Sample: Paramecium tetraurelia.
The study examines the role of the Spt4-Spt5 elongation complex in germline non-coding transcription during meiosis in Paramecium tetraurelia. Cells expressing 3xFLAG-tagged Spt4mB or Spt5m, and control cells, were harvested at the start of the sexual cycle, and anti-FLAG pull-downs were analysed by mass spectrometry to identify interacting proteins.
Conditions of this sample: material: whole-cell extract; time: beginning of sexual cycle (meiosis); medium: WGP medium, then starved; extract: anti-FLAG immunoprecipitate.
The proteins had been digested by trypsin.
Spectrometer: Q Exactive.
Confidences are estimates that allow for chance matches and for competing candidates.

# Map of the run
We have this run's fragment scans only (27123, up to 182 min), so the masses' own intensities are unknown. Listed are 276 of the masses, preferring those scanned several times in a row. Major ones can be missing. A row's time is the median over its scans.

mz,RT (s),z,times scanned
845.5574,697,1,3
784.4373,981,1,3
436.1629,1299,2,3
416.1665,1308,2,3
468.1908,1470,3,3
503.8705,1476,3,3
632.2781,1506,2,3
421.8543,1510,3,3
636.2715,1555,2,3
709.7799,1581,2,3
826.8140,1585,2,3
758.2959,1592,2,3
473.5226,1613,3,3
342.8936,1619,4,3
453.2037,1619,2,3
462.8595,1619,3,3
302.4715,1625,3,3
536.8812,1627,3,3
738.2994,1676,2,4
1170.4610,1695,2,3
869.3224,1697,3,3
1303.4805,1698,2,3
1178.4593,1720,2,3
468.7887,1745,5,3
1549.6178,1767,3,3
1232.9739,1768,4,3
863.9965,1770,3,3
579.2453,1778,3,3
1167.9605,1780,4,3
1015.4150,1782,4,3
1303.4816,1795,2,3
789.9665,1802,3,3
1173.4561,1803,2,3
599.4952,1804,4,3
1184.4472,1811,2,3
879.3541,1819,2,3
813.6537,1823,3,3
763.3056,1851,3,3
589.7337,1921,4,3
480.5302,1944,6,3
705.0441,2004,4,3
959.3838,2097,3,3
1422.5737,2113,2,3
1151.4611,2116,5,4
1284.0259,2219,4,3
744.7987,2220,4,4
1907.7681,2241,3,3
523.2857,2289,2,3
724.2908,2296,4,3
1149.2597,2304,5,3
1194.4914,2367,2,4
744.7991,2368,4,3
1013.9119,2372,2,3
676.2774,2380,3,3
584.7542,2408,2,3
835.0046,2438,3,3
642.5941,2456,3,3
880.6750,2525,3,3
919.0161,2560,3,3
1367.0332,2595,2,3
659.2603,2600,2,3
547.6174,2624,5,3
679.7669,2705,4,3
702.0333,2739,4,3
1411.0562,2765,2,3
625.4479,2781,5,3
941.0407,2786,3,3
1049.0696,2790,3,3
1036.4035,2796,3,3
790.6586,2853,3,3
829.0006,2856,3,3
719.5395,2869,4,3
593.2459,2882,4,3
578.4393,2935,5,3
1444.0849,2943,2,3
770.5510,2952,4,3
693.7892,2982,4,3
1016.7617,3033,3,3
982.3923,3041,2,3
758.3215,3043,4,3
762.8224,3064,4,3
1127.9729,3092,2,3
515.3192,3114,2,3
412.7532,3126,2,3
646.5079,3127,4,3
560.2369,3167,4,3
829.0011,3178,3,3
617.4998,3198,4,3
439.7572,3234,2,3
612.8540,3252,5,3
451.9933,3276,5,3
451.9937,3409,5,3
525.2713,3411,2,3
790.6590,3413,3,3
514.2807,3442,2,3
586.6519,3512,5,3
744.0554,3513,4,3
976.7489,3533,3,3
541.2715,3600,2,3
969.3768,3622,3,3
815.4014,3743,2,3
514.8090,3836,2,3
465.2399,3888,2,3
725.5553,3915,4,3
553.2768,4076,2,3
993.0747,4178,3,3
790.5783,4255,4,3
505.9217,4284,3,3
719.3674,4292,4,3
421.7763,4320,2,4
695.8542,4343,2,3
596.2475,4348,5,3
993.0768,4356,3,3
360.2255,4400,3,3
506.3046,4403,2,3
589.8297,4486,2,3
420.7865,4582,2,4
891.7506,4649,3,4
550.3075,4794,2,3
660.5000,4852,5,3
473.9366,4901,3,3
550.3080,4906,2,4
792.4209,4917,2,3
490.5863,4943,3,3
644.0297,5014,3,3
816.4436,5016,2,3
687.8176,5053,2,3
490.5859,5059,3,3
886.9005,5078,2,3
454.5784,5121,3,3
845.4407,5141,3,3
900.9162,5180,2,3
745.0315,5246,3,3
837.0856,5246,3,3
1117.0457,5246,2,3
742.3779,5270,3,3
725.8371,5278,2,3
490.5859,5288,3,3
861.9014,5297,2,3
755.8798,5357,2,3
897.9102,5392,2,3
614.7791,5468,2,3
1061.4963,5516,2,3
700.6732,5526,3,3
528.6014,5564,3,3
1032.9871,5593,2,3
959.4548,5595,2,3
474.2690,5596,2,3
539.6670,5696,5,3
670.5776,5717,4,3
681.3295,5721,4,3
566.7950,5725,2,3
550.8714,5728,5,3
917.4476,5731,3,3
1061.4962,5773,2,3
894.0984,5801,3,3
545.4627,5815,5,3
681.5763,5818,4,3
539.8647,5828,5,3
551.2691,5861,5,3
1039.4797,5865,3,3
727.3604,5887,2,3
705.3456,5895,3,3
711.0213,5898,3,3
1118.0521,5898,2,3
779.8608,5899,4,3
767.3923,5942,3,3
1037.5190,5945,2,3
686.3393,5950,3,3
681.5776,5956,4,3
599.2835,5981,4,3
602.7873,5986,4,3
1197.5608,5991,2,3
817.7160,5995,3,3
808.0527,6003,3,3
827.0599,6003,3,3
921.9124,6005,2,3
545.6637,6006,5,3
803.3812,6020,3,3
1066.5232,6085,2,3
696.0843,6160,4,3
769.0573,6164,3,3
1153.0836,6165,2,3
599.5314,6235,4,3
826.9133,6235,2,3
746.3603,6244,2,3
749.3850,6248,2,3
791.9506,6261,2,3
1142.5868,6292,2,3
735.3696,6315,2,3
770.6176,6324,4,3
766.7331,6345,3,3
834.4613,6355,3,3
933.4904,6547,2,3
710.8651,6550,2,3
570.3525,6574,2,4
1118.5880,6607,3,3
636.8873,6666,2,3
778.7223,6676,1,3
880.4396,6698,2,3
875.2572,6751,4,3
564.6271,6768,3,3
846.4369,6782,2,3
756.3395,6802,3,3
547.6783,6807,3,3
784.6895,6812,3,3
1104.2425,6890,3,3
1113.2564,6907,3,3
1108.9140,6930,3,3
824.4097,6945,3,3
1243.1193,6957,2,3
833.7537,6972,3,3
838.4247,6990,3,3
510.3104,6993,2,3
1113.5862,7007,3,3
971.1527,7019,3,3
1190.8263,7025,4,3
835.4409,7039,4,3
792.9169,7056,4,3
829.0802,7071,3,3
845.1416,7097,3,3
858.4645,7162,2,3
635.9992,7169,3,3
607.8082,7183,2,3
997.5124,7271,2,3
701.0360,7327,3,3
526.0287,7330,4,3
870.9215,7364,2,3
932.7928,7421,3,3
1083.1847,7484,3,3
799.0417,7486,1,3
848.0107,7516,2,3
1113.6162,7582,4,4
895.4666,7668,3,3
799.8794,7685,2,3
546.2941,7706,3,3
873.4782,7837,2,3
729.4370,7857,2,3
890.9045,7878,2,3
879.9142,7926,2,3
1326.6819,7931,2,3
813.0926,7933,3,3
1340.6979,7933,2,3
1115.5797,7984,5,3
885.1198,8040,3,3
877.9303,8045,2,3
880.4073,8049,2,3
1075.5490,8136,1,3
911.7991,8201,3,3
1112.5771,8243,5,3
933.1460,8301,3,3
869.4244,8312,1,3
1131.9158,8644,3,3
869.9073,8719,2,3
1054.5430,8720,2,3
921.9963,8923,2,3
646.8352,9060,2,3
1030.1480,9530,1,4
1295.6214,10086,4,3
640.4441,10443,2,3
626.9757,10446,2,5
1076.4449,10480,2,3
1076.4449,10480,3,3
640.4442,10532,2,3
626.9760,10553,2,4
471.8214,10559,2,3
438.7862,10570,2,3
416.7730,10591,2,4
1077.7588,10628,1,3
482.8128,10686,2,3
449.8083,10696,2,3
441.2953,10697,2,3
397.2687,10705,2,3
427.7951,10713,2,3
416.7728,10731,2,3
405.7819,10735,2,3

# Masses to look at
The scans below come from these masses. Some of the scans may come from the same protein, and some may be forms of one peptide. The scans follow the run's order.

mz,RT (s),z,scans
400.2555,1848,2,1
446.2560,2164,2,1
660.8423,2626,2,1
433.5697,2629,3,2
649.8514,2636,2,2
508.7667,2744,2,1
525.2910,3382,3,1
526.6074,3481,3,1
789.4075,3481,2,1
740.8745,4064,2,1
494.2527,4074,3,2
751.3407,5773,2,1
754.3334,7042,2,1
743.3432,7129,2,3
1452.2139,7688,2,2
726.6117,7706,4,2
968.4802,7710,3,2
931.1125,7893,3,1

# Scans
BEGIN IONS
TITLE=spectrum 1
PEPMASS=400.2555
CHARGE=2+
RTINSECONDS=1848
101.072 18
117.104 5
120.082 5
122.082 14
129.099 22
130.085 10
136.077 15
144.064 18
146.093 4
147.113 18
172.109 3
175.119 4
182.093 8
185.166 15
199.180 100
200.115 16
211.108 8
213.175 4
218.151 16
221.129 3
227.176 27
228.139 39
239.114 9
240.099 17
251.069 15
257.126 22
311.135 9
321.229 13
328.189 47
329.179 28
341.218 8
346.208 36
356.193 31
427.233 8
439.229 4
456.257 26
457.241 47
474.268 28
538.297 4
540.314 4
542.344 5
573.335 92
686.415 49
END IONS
Rank 1: ILVQQAK
Confidence: very high
Source protein: KOW domain-containing protein (GSPATT00023145001, A0E3V5)
Fragment ions: 101.072 = imm(Q); 130.085 = y1-NH3; 147.113 = y1; 199.180 = a2; 218.151 = y2; 227.176 = b2; 257.126 = internal QQ; 329.179 = y3-NH3; 341.218 = internal LVQ; 346.208 = y3; 356.193 = internal VQQ; 427.233 = internal VQQA; 456.257 = y4-H2O; 457.241 = y4-NH3; 474.268 = y4; 573.335 = y5; 686.415 = y6

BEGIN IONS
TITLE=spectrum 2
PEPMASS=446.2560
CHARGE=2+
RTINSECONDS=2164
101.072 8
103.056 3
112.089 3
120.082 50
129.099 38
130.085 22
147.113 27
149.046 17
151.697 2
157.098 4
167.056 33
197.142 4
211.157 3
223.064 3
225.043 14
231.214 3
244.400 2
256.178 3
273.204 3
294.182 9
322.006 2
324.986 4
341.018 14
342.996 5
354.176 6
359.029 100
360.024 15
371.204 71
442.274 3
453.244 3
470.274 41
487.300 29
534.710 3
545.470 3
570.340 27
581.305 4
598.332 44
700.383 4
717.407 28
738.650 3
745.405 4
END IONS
Rank 1: RVDVQFK
Confidence: very high
Source protein: KOW domain-containing protein (GSPATT00023145001, A0E3V5)
Fragment ions: 101.072 = imm(Q); 112.089 = imm(R-NH3); 120.082 = imm(F); 130.085 = y1-NH3; 147.113 = y1; 256.178 = b2; 294.182 = y2; 354.176 = b3-NH3; 371.204 = b3; 453.244 = b4-NH3; 470.274 = b4; 570.340 = a5; 581.305 = b5-NH3; 598.332 = b5; 717.407 = a6; 745.405 = b6

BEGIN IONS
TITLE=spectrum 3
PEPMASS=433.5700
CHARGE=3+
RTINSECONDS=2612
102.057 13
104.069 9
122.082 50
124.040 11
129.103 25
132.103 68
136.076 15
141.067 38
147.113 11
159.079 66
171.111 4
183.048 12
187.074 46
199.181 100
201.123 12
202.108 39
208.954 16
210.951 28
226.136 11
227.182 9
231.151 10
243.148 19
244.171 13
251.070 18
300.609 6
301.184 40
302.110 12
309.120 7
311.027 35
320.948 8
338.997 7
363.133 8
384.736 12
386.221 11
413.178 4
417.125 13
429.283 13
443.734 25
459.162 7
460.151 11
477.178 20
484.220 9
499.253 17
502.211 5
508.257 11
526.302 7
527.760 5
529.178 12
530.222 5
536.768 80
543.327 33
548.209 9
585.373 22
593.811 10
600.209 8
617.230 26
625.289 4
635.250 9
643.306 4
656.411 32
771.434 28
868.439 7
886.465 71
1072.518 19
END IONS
Rank 1: LIGEDDINKGPK
Confidence: very high
Source protein: KOW domain-containing protein (GSPATT00023145001, A0E3V5)
Fragment ions: 102.057 = imm(E); 129.103 = y1-H2O; 147.113 = y1; 199.181 = a2; 301.184 = y3; 386.221 = y7^2; 417.125 = internal GEDD; 429.283 = y4; 443.734 = y8^2; 499.253 = y9-H2O^2; 508.257 = y9^2; 526.302 = y5-NH3; 527.760 = y10-H2O^2; 536.768 = y10^2; 543.327 = y5; 625.289 = b6-H2O; 656.411 = y6; 771.434 = y7; 886.465 = y8; 1072.518 = y10

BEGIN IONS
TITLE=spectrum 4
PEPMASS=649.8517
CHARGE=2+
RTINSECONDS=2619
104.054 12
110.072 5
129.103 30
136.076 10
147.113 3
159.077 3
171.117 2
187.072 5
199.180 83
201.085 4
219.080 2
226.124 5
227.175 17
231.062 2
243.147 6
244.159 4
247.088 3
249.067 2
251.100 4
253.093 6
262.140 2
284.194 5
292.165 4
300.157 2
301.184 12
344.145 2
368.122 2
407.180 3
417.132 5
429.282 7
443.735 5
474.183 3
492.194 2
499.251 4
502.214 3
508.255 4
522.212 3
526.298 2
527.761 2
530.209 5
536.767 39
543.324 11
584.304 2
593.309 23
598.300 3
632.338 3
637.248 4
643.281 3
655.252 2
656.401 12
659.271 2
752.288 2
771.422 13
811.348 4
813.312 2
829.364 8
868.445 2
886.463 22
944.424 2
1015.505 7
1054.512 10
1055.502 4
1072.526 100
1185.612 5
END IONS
Same neutral mass as scan 3, in a different charge state and at about the same time. The peaks in common include scan 3's y4, y5, y6, y8, y8^2, y9^2, y10 and y10^2.
Rank 1: LIGEDDINKGPK
Confidence: very high
Source protein: KOW domain-containing protein (GSPATT00023145001, A0E3V5)
Fragment ions: 129.103 = y1-H2O; 147.113 = y1; 159.077 = internal GE-CO; 187.072 = internal GE; 199.180 = a2; 227.175 = b2; 231.062 = internal DD; 243.147 = internal NK; 284.194 = b3; 300.157 = internal IGE; 301.184 = y3; 344.145 = internal DDI; 429.282 = y4; 443.735 = y8^2; 499.251 = y9-H2O^2; 508.255 = y9^2; 526.298 = y5-NH3; 527.761 = y10-H2O^2; 536.767 = y10^2; 543.324 = y5; 584.304 = y11-H2O^2; 593.309 = y11^2; 656.401 = y6; 868.445 = y8-H2O; 886.463 = y8; 1015.505 = y9; 1054.512 = y10-H2O; 1055.502 = y10-NH3; 1072.526 = y10; 1185.612 = y11

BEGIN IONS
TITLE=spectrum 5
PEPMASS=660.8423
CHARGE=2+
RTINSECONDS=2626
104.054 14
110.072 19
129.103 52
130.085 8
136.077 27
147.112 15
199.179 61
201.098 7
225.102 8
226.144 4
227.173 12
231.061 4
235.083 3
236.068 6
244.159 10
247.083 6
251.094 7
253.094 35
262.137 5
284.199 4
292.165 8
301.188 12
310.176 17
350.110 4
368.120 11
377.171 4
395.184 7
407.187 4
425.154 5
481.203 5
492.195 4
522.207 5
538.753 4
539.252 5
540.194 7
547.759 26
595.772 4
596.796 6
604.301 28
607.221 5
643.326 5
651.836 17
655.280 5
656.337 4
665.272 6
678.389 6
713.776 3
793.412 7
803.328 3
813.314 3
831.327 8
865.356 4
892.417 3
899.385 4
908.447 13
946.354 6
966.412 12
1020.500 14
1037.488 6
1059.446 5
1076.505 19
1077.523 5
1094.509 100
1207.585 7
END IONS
Relative to scan 4, this peptide measures about 21.98 Da heavier. The peaks in common include scan 4's b2, b3, y1 and y3. Shifted by that mass, divided by the ion's charge: scan 4's y8 to 908.447, y9 to 1037.488, y10 to 1094.509, y10^2 to 547.759, y11 to 1207.585.
Rank 1: LIGEDDINKGPK + a sodium ion in place of a proton (+21.982 Da) (site open)
Confidence: high
Source protein: KOW domain-containing protein (GSPATT00023145001, A0E3V5)
Fragment ions: 129.103 = y1-H2O; 130.085 = y1-NH3; 147.112 = y1; 199.179 = a2; 227.173 = b2; 284.199 = b3; 301.188 = y3; 538.753 = y10-H2O^2; 539.252 = y10-NH3^2; 547.759 = y10^2; 604.301 = y11^2; 651.836 = precursor-H2O^2; 665.272 = b6; 892.417 = b8; 908.447 = y8; 1020.500 = b9; 1037.488 = y9; 1076.505 = y10-H2O; 1077.523 = b10; 1094.509 = y10; 1207.585 = y11

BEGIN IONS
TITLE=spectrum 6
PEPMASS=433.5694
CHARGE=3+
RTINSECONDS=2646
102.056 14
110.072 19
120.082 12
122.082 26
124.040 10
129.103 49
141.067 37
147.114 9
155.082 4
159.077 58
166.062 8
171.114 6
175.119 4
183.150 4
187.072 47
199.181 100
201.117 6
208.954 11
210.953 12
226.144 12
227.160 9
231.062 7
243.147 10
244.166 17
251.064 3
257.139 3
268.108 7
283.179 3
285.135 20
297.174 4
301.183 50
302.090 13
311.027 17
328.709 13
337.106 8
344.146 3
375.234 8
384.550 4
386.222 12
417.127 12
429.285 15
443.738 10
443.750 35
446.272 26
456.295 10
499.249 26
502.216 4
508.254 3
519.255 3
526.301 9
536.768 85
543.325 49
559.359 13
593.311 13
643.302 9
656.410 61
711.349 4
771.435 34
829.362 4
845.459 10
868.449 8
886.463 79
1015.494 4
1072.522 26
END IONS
Same precursor as scan 3. Recurring here: that scan's y6, y7, y7^2, y8, y8^2, y9^2, y10 and y10^2.
Rank 1: LIGEDDINKGPK
Confidence: very high
Source protein: KOW domain-containing protein (GSPATT00023145001, A0E3V5)
Fragment ions: 102.056 = imm(E); 129.103 = y1-H2O; 147.114 = y1; 155.082 = internal GP; 159.077 = internal GE-CO; 171.114 = internal IG; 187.072 = internal GE; 199.181 = a2; 231.062 = internal DD; 243.147 = internal NK; 244.166 = y2; 283.179 = y3-H2O; 301.183 = y3; 328.709 = y6^2; 344.146 = internal DDI; 386.222 = y7^2; 417.127 = internal GEDD; 429.285 = y4; 443.738 = y8^2; 499.249 = y9-H2O^2; 508.254 = y9^2; 526.301 = y5-NH3; 536.768 = y10^2; 543.325 = y5; 593.311 = y11^2; 643.302 = b6; 656.410 = y6; 771.435 = y7; 868.449 = y8-H2O; 886.463 = y8; 1015.494 = y9; 1072.522 = y10

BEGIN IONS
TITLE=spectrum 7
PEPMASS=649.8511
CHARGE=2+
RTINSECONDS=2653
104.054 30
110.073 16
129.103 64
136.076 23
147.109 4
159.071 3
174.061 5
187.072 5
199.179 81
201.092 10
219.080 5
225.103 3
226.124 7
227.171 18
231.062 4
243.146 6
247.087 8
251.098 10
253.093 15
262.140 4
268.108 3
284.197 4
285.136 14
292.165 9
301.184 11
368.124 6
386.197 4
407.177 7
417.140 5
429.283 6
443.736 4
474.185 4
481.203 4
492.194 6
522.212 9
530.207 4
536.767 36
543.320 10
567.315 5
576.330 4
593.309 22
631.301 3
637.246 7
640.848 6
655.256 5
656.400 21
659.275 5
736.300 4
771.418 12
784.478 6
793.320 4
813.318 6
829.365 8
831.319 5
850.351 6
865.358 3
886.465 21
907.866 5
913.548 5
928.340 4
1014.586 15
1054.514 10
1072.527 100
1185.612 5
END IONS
The same neutral mass as scan 3, at another charge. Shared peaks include scan 3's y3, y4, y5, y8, y8^2, y10 and y10^2.
Rank 1: LIGEDDINKGPK
Confidence: very high
Source protein: KOW domain-containing protein (GSPATT00023145001, A0E3V5)
Fragment ions: 129.103 = y1-H2O; 187.072 = internal GE; 199.179 = a2; 231.062 = internal DD; 243.146 = internal NK; 284.197 = b3; 301.184 = y3; 429.283 = y4; 443.736 = y8^2; 536.767 = y10^2; 543.320 = y5; 593.309 = y11^2; 640.848 = precursor-H2O^2; 886.465 = y8; 1054.514 = y10-H2O; 1072.527 = y10; 1185.612 = y11

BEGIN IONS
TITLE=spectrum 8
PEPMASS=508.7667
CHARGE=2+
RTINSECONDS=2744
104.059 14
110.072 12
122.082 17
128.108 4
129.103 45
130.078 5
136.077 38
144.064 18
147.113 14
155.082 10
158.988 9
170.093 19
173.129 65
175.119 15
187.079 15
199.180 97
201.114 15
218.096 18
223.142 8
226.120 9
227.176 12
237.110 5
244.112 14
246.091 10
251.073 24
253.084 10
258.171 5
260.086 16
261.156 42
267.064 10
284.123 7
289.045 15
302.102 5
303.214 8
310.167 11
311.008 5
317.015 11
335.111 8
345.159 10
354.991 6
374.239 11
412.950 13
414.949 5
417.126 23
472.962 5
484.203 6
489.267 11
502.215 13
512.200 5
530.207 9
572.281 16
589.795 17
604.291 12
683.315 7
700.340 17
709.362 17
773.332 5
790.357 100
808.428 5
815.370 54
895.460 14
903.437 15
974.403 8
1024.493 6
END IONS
Against scan 6, the neutral mass is about 282.17 Da lighter. Recurring here: that scan's y1. Shifted by that mass: scan 6's y5 to 261.156 (y2 here), y6 to 374.239 (y3 here), y7 to 489.267 (y4 here), y8 to 604.291 (y5 here), y10 to 790.357 (y7 here).
Rank 1: LIGEDDINK
Confidence: very high
Source protein: KOW domain-containing protein (GSPATT00023145001, A0E3V5)
Fragment ions: 129.103 = y1-H2O; 147.113 = y1; 199.180 = a2; 227.176 = b2; 261.156 = y2; 374.239 = y3; 417.126 = internal GEDD; 489.267 = y4; 604.291 = y5; 773.332 = y7-NH3; 790.357 = y7; 903.437 = y8

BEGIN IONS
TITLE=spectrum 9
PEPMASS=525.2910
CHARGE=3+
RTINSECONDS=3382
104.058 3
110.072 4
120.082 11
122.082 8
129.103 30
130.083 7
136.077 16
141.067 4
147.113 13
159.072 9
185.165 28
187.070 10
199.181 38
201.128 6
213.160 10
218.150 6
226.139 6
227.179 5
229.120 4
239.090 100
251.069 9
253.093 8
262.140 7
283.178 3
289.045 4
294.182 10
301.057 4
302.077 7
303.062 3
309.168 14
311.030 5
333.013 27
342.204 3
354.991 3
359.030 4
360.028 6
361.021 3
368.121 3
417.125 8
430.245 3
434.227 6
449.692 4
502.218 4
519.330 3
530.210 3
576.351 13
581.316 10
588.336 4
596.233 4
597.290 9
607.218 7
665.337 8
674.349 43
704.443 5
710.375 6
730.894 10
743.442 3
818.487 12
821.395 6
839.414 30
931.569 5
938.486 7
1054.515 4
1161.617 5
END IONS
Relative to scan 4, the neutral mass is about 275.16 Da heavier. Shared peaks include scan 4's b2 and y1. Shifted by that mass: that scan's y3 to 576.351 (y5 here), y4 to 704.443 (y6 here), y5 to 818.487 (y7 here), y6 to 931.569 (y8 here), y8 to 1161.617 (y10 here).
Rank 1: LIGEDDINKGPKFK
Confidence: very high
Source protein: KOW domain-containing protein (GSPATT00023145001, A0E3V5)
Fragment ions: 120.082 = imm(F); 129.103 = y1-H2O; 147.113 = y1; 199.181 = a2; 227.179 = b2; 283.178 = internal KGP; 294.182 = y2; 417.125 = internal GEDD; 430.245 = internal GPKF; 519.330 = y4; 576.351 = y5; 581.316 = y10^2; 665.337 = y12-H2O^2; 674.349 = y12^2; 704.443 = y6; 730.894 = y13^2; 818.487 = y7; 931.569 = y8; 1161.617 = y10

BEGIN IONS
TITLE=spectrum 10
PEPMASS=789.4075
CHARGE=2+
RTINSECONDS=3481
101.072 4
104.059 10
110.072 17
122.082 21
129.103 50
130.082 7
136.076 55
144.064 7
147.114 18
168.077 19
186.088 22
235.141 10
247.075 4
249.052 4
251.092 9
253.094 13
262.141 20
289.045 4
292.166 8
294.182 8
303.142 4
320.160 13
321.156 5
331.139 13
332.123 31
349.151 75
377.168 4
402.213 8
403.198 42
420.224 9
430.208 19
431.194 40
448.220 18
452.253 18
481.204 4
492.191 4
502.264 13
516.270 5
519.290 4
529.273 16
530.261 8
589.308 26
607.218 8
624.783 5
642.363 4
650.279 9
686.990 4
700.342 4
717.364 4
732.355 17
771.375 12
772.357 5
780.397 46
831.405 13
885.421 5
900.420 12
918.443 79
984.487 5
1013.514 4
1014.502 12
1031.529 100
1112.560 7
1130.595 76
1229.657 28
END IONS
Rank 1: QGYVVLSNQHGTFK
Confidence: very high
Source protein: KOW domain-containing protein (GSPATT00023145001, A0E3V5)
Fragment ions: 101.072 = a1; 110.072 = imm(H); 129.103 = y1-H2O; 136.076 = imm(Y); 147.114 = y1; 168.077 = b2-H2O; 186.088 = b2; 294.182 = y2; 320.160 = internal GYV; 321.156 = a3; 331.139 = b3-H2O; 332.123 = b3-NH3; 349.151 = b3; 420.224 = a4; 430.208 = b4-H2O; 431.194 = b4-NH3; 448.220 = b4; 452.253 = y4; 516.270 = y9^2; 529.273 = b5-H2O; 530.261 = b5-NH3; 589.308 = y5; 642.363 = b6-H2O; 700.342 = y6-NH3; 717.364 = y6; 780.397 = precursor-H2O^2; 831.405 = y7; 900.420 = y8-H2O; 918.443 = y8; 1013.514 = y9-H2O; 1014.502 = y9-NH3; 1031.529 = y9; 1130.595 = y10; 1229.657 = y11

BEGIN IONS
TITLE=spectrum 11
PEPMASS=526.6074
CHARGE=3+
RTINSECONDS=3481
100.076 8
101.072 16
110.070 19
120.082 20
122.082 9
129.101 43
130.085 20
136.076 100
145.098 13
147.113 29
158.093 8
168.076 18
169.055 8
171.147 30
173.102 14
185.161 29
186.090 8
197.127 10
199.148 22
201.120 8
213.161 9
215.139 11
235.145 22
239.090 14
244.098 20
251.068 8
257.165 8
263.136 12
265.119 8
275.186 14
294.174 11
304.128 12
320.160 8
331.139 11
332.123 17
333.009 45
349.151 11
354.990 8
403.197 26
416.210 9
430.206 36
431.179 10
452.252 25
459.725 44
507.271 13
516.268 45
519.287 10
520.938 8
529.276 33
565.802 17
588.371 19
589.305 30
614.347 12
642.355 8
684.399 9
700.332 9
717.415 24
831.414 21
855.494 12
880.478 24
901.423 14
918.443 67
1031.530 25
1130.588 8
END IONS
Same neutral mass as scan 10, in a different charge state and at about the same time. The peaks in common include that scan's y1, y4, y5, y7, y8, y9, y9^2 and y10.
Rank 1: QGYVVLSNQHGTFK
Confidence: very high
Source protein: KOW domain-containing protein (GSPATT00023145001, A0E3V5)
Fragment ions: 101.072 = a1; 110.070 = imm(H); 120.082 = imm(F); 129.101 = y1-H2O; 130.085 = y1-NH3; 136.076 = imm(Y); 147.113 = y1; 158.093 = a2; 168.076 = b2-H2O; 186.090 = b2; 213.161 = internal VL; 320.160 = internal GYV; 331.139 = b3-H2O; 332.123 = b3-NH3; 349.151 = b3; 416.210 = y7^2; 430.206 = b4-H2O; 452.252 = y4; 459.725 = y8^2; 516.268 = y9^2; 520.938 = precursor-NH3^3; 529.276 = b5-H2O; 565.802 = y10^2; 589.305 = y5; 642.355 = b6-H2O; 831.414 = y7; 901.423 = y8-NH3; 918.443 = y8; 1031.530 = y9; 1130.588 = y10

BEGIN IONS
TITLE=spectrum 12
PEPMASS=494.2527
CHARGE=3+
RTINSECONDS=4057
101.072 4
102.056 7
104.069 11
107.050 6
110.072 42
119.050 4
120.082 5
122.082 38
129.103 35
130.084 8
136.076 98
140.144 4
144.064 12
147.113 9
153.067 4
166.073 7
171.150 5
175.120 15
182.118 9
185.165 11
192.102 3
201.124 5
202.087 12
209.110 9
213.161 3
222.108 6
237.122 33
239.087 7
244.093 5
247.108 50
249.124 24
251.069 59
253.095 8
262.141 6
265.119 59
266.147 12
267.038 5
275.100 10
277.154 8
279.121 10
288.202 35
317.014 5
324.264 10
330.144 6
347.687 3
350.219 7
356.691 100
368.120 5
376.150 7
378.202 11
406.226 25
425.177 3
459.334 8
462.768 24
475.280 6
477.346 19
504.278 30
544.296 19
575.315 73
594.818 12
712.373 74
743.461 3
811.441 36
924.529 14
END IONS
Rank 1: EYTYLVHASEIR
Confidence: very high
Source protein: KOW domain-containing protein (GSPATT00023145001, A0E3V5)
Fragment ions: 102.056 = a1; 110.072 = imm(H); 136.076 = imm(Y); 175.120 = y1; 185.165 = internal LV-CO; 213.161 = internal LV; 265.119 = a2; 275.100 = b2-H2O; 277.154 = internal YL; 288.202 = y2; 347.687 = y6-H2O^2; 350.219 = internal LVH; 356.691 = y6^2; 376.150 = b3-H2O; 378.202 = internal TYL; 406.226 = y7^2; 425.177 = internal HASE; 462.768 = y8^2; 504.278 = y4; 544.296 = y9^2; 575.315 = y5; 594.818 = y10^2; 712.373 = y6; 811.441 = y7; 924.529 = y8

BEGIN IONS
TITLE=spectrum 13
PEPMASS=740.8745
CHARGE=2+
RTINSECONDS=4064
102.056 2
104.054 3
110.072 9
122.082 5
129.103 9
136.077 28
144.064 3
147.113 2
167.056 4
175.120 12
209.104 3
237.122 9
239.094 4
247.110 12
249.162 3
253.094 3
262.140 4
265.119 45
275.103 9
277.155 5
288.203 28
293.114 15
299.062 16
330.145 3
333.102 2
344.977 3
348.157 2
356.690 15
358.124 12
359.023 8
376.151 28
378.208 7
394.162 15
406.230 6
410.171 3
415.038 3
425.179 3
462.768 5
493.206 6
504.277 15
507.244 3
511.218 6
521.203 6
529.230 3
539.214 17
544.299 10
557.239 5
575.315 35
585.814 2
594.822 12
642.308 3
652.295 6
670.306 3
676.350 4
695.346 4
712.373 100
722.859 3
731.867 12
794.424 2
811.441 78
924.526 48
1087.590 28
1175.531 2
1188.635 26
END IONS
Same neutral mass as scan 12, in a different charge state and at about the same time. Recurring here: that scan's y5, y6, y6^2, y7, y8, y8^2, y9^2 and y10^2.
Rank 1: EYTYLVHASEIR
Confidence: very high
Source protein: KOW domain-containing protein (GSPATT00023145001, A0E3V5)
Fragment ions: 102.056 = a1; 110.072 = imm(H); 136.077 = imm(Y); 175.120 = y1; 209.104 = internal HA; 249.162 = internal YL-CO; 265.119 = a2; 275.103 = b2-H2O; 277.155 = internal YL; 288.203 = y2; 293.114 = b2; 356.690 = y6^2; 376.151 = b3-H2O; 394.162 = b3; 425.179 = internal HASE; 462.768 = y8^2; 504.277 = y4; 539.214 = b4-H2O; 544.299 = y9^2; 575.315 = y5; 585.814 = y10-H2O^2; 594.822 = y10^2; 652.295 = b5-H2O; 670.306 = b5; 676.350 = y11^2; 695.346 = y6-NH3; 712.373 = y6; 731.867 = precursor-H2O^2; 794.424 = y7-NH3; 811.441 = y7; 924.526 = y8; 1087.590 = y9; 1175.531 = b10-H2O; 1188.635 = y10

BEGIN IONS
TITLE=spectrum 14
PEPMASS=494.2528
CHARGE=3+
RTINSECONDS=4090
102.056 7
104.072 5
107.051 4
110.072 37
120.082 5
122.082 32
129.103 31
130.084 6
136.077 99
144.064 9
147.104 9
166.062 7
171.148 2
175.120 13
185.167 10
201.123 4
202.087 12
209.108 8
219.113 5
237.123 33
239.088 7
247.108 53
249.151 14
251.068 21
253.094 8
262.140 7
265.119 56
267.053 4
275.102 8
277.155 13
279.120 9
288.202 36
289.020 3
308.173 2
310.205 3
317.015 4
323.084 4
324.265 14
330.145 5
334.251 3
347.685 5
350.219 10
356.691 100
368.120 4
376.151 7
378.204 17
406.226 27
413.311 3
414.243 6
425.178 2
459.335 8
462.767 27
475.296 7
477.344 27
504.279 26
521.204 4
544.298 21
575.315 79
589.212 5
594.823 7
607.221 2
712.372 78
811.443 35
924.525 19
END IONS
Same precursor as scan 12. Shared peaks include scan 12's y6, y6^2, y7, y7^2, y8, y8^2, y9^2 and y10^2.
Rank 1: EYTYLVHASEIR
Confidence: very high
Source protein: KOW domain-containing protein (GSPATT00023145001, A0E3V5)
Fragment ions: 102.056 = a1; 110.072 = imm(H); 136.077 = imm(Y); 175.120 = y1; 265.119 = a2; 275.102 = b2-H2O; 277.155 = internal YL; 288.202 = y2; 308.173 = internal VHA; 347.685 = y6-H2O^2; 350.219 = internal LVH; 356.691 = y6^2; 376.151 = b3-H2O; 378.204 = internal TYL; 406.226 = y7^2; 425.178 = internal HASE; 462.767 = y8^2; 504.279 = y4; 544.298 = y9^2; 575.315 = y5; 594.823 = y10^2; 712.372 = y6; 811.443 = y7; 924.525 = y8

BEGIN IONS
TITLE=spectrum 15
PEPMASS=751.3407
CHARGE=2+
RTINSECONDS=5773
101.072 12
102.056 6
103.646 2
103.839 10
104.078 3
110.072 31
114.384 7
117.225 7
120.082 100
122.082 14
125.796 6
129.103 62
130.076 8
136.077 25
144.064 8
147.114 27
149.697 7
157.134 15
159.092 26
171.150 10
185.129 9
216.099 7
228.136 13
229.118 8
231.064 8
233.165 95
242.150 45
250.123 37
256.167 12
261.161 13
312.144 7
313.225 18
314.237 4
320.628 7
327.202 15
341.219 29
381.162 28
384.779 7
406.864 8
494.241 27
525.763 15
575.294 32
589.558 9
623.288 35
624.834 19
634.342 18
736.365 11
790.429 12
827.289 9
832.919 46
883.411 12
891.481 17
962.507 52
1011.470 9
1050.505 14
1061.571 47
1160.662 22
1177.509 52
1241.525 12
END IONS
Rank 1: IFDDQM(ox)IELMCK
Confidence: very high
Source protein: KOW domain-containing protein (GSPATT00023145001, A0E3V5)
Fragment ions: 101.072 = imm(Q); 102.056 = imm(E); 120.082 = imm(F); 129.103 = y1-H2O; 147.114 = y1; 233.165 = a2; 250.123 = y2; 261.161 = b2; 381.162 = y3; 623.288 = y5; 883.411 = y7; 1011.470 = y8; 1241.525 = y10

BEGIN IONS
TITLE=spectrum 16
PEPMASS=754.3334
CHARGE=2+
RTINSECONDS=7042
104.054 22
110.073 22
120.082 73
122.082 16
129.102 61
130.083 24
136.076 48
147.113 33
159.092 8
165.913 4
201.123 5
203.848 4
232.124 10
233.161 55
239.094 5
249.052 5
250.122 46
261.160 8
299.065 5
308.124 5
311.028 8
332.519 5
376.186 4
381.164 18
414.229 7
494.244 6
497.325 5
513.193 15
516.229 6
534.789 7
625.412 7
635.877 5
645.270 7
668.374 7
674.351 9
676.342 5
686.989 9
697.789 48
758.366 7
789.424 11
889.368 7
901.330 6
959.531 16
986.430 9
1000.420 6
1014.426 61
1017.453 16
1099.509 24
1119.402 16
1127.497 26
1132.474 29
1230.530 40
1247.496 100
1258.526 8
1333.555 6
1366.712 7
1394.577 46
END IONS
Compared with scan 15, this peptide measures about 5.99 Da heavier. The peaks in common include scan 15's b2, y1, y2 and y3. Shifted by that mass: that scan's y8 to 1017.453, y10 to 1247.496.
Rank 1: IFDDQMIELMCK plus a sodium ion in place of a proton (+21.982 Da), site not determined
Confidence: high
Source protein: KOW domain-containing protein (GSPATT00023145001, A0E3V5)
Fragment ions: 104.054 = imm(M); 120.082 = imm(F); 129.102 = y1-H2O; 147.113 = y1; 233.161 = a2; 250.122 = y2; 261.160 = b2; 376.186 = b3; 381.164 = y3; 494.244 = y4; 645.270 = y5; 697.789 = y11^2; 758.366 = y6; 986.430 = a8; 1000.420 = y8-NH3; 1014.426 = b8; 1017.453 = y8; 1099.509 = a9; 1127.497 = b9; 1132.474 = y9; 1247.496 = y10; 1258.526 = b10; 1394.577 = y11

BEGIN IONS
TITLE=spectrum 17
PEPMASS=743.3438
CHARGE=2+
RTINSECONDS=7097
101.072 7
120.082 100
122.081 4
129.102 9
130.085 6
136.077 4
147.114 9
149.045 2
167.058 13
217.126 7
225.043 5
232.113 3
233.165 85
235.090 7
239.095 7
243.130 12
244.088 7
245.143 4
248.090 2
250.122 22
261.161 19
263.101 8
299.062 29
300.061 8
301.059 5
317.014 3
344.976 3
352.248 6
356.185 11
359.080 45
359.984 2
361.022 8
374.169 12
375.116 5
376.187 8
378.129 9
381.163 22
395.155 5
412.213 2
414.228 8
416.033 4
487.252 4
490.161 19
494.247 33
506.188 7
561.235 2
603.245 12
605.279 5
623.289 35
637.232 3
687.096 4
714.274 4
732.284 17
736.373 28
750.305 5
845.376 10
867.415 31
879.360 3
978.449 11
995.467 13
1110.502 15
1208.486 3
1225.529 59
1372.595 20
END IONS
Compared with scan 15, the neutral mass is about 15.99 Da lighter. Recurring here: scan 15's b2, y1, y2, y3 and y5. Shifted by that mass: that scan's y7 to 867.415, y8 to 995.467, y10 to 1225.529.
Rank 1: IFDDQMIELMCK
Confidence: very high
Source protein: KOW domain-containing protein (GSPATT00023145001, A0E3V5)
Fragment ions: 101.072 = imm(Q); 120.082 = imm(F); 129.102 = y1-H2O; 130.085 = y1-NH3; 147.114 = y1; 232.113 = y2-H2O; 233.165 = a2; 250.122 = y2; 261.161 = b2; 263.101 = internal FD; 376.187 = b3; 378.129 = internal FDD; 381.163 = y3; 490.161 = internal DDQM; 494.247 = y4; 506.188 = internal FDDQ; 605.279 = y5-H2O; 623.289 = y5; 736.373 = y6; 750.305 = b6; 867.415 = y7; 978.449 = y8-NH3; 995.467 = y8; 1110.502 = y9; 1225.529 = y10; 1372.595 = y11

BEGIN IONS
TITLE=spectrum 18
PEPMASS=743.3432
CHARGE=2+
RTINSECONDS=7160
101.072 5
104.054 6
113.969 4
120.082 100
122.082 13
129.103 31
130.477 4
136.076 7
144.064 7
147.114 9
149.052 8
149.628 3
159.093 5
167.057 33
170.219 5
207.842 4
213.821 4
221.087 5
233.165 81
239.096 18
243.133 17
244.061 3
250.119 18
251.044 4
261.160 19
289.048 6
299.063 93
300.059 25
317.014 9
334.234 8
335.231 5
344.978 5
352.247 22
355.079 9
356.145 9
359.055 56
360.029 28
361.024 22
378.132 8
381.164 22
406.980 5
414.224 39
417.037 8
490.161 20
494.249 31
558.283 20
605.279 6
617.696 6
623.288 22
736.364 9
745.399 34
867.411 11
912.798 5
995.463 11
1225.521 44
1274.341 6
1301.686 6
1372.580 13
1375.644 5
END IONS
The same precursor as scan 17. Recurring here: scan 17's y3, y4, y5, y6, y7, y8, y10 and y11.
Rank 1: IFDDQMIELMCK
Confidence: very high
Source protein: KOW domain-containing protein (GSPATT00023145001, A0E3V5)
Fragment ions: 101.072 = imm(Q); 104.054 = imm(M); 120.082 = imm(F); 129.103 = y1-H2O; 147.114 = y1; 233.165 = a2; 250.119 = y2; 261.160 = b2; 381.164 = y3; 490.161 = internal DDQM; 494.249 = y4; 605.279 = y5-H2O; 623.288 = y5; 736.364 = y6; 867.411 = y7; 995.463 = y8; 1225.521 = y10; 1372.580 = y11

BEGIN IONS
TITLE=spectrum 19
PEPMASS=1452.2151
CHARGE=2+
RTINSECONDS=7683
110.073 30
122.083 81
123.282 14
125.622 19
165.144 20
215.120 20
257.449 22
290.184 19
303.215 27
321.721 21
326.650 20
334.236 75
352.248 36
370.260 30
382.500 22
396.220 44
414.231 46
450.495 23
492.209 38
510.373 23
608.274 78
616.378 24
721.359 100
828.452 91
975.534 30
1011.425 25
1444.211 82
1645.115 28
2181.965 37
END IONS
Rank 1: NIEHNITITDEELQMFFPDVVDRK
Confidence: high
Source protein: KOW domain-containing protein (GSPATT00023145001, A0E3V5)
Fragment ions: 110.073 = imm(H); 303.215 = y2; 608.274 = b5; 616.378 = y5; 721.359 = b6; 828.452 = y7; 975.534 = y8

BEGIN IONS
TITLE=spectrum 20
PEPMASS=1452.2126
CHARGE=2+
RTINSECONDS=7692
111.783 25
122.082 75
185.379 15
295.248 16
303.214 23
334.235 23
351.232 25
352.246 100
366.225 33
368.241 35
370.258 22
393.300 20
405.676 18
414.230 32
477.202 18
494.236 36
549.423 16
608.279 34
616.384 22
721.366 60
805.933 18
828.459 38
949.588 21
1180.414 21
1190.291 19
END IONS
Same precursor as scan 19 and at about the same time. The peaks in common include that scan's b5, b6, y2, y5 and y7.
Rank 1: NIEHNITITDEELQMFFPDVVDRK
Confidence: high
Source protein: KOW domain-containing protein (GSPATT00023145001, A0E3V5)
Fragment ions: 303.214 = y2; 494.236 = b4; 608.279 = b5; 616.384 = y5; 721.366 = b6; 828.459 = y7

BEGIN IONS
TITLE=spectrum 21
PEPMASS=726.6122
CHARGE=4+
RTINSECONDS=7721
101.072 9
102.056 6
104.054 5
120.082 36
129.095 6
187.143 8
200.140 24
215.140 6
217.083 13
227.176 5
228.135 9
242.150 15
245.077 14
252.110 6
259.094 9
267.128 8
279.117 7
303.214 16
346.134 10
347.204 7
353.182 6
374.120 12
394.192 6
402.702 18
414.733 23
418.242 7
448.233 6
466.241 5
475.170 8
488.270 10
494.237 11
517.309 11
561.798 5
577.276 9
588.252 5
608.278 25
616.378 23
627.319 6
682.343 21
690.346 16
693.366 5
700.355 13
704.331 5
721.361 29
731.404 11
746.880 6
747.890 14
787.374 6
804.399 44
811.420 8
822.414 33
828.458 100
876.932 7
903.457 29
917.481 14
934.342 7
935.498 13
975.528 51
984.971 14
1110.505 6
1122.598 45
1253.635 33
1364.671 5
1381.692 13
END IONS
Same neutral mass as scan 19, in a different charge state. The peaks in common include scan 19's b5, b6, y2, y5, y7 and y8.
Rank 1: NIEHNITITDEELQMFFPDVVDRK
Confidence: very high
Source protein: KOW domain-containing protein (GSPATT00023145001, A0E3V5)
Fragment ions: 101.072 = imm(Q); 102.056 = imm(E); 104.054 = imm(M); 120.082 = imm(F); 187.143 = internal IT-CO; 200.140 = a2; 215.140 = internal IT; 217.083 = internal TD; 228.135 = b2; 242.150 = internal LQ; 245.077 = internal DE; 252.110 = internal HN; 259.094 = internal EE; 279.117 = internal MF; 303.214 = y2; 374.120 = internal DEE; 402.702 = b7-H2O^2; 414.733 = y7^2; 418.242 = y3; 466.241 = a4; 475.170 = internal TDEE; 488.270 = y8^2; 494.237 = b4; 517.309 = y4; 561.798 = y9^2; 608.278 = b5; 616.378 = y5; 627.319 = y10^2; 682.343 = y11-H2O^2; 693.366 = a6; 704.331 = b6-NH3; 721.361 = b6; 731.404 = y6; 747.890 = y12^2; 804.399 = b7-H2O; 822.414 = b7; 828.458 = y7; 876.932 = y14^2; 917.481 = b8-H2O; 935.498 = b8; 975.528 = y8; 984.971 = y16^2; 1122.598 = y9; 1253.635 = y10; 1364.671 = y11-NH3; 1381.692 = y11

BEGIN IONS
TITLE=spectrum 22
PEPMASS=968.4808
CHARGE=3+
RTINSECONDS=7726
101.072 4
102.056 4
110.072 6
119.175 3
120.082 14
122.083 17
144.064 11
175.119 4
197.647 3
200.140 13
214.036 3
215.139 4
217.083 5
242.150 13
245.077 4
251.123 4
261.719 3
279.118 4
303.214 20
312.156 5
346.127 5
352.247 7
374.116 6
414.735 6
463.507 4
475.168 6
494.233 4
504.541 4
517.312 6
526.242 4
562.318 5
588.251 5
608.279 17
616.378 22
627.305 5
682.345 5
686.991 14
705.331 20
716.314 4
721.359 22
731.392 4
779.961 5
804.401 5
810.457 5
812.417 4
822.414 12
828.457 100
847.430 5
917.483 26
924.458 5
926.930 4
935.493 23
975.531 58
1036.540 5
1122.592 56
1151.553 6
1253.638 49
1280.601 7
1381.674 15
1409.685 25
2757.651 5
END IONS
The same neutral mass as scan 21, at another charge and at about the same time. Shared peaks include scan 21's y5, y6, y7, y7^2, y8, y9, y10 and y11.
Rank 1: NIEHNITITDEELQMFFPDVVDRK
Confidence: very high
Source protein: KOW domain-containing protein (GSPATT00023145001, A0E3V5)
Fragment ions: 101.072 = imm(Q); 102.056 = imm(E); 110.072 = imm(H); 120.082 = imm(F); 200.140 = a2; 215.139 = internal IT; 217.083 = internal TD; 242.150 = internal LQ; 245.077 = internal DE; 251.123 = internal MF-CO; 279.118 = internal MF; 303.214 = y2; 312.156 = internal PDV; 346.127 = internal TDE; 414.735 = y7^2; 475.168 = internal TDEE; 494.233 = b4; 517.312 = y4; 608.279 = b5; 616.378 = y5; 682.345 = y11-H2O^2; 705.331 = b12^2; 721.359 = b6; 731.392 = y6; 804.401 = b7-H2O; 810.457 = y7-H2O; 812.417 = y13^2; 822.414 = b7; 828.457 = y7; 917.483 = b8-H2O; 935.493 = b8; 975.531 = y8; 1036.540 = b9; 1122.592 = y9; 1151.553 = b10; 1253.638 = y10; 1280.601 = b11; 1381.674 = y11

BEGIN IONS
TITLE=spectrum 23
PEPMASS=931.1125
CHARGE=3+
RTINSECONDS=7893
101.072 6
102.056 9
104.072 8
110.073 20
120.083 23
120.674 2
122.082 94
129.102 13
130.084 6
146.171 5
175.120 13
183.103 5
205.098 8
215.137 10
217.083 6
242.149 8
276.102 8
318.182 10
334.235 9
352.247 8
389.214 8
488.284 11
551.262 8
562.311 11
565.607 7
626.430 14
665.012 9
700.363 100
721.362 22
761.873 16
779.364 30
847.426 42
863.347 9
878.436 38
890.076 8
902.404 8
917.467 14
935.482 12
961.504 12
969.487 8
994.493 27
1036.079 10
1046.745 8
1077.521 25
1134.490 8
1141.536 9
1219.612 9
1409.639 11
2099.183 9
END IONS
Relative to scan 21, the neutral mass is about 112.10 Da lighter. The peaks in common include that scan's b6 and b8. Shifted by that mass: that scan's y10 to 1141.536 (y9 here).
Rank 1: NIEHNITITDEELQM(ox)FFPDVVDR
Confidence: very high
Source protein: KOW domain-containing protein (GSPATT00023145001, A0E3V5)
Fragment ions: 101.072 = imm(Q); 102.056 = imm(E); 110.073 = imm(H); 120.083 = imm(F); 175.120 = y1; 215.137 = internal IT; 217.083 = internal TD; 242.149 = internal LQ; 276.102 = internal QM(ox); 389.214 = y3; 488.284 = y4; 700.363 = y6; 721.362 = b6; 761.873 = b13^2; 847.426 = y7; 917.467 = b8-H2O; 935.482 = b8; 994.493 = y8; 1141.536 = y9; 1409.639 = b12

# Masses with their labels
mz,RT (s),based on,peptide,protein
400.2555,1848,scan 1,ILVQQAK,KOW domain-containing protein (A0E3V5)
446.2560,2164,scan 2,RVDVQFK,KOW domain-containing protein (A0E3V5)
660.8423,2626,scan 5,LIGEDDINKGPK with a sodium ion in place of a proton (+21.982 Da) (unlocalised),KOW domain-containing protein (A0E3V5)
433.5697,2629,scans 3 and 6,LIGEDDINKGPK,KOW domain-containing protein (A0E3V5)
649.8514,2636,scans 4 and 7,LIGEDDINKGPK,KOW domain-containing protein (A0E3V5)
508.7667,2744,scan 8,LIGEDDINK,KOW domain-containing protein (A0E3V5)
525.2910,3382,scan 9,LIGEDDINKGPKFK,KOW domain-containing protein (A0E3V5)
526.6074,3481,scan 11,QGYVVLSNQHGTFK,KOW domain-containing protein (A0E3V5)
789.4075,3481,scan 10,QGYVVLSNQHGTFK,KOW domain-containing protein (A0E3V5)
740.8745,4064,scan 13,EYTYLVHASEIR,KOW domain-containing protein (A0E3V5)
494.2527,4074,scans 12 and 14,EYTYLVHASEIR,KOW domain-containing protein (A0E3V5)
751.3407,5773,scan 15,IFDDQM(ox)IELMCK,KOW domain-containing protein (A0E3V5)
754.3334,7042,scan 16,IFDDQMIELMCK with a sodium ion in place of a proton (+21.982 Da); the site is not settled,KOW domain-containing protein (A0E3V5)
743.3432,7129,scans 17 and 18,IFDDQMIELMCK,KOW domain-containing protein (A0E3V5)
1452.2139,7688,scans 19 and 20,NIEHNITITDEELQMFFPDVVDRK,KOW domain-containing protein (A0E3V5)
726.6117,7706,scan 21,NIEHNITITDEELQMFFPDVVDRK,KOW domain-containing protein (A0E3V5)
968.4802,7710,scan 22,NIEHNITITDEELQMFFPDVVDRK,KOW domain-containing protein (A0E3V5)
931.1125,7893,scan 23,NIEHNITITDEELQM(ox)FFPDVVDR,KOW domain-containing protein (A0E3V5)

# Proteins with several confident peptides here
- Scans 1, 2, 3, 4, 5, 6, 7, 8, 9, 10, 11, 12, 13, 14, 15, 16, 17, 18, 19, 20, 21, 22 and 23: 10 peptides of KOW domain-containing protein (GSPATT00023145001, A0E3V5). These scans cover residues 283-313, 319-325, 332-345, 349-360, 365-376 and 404-417 of its 604 residues.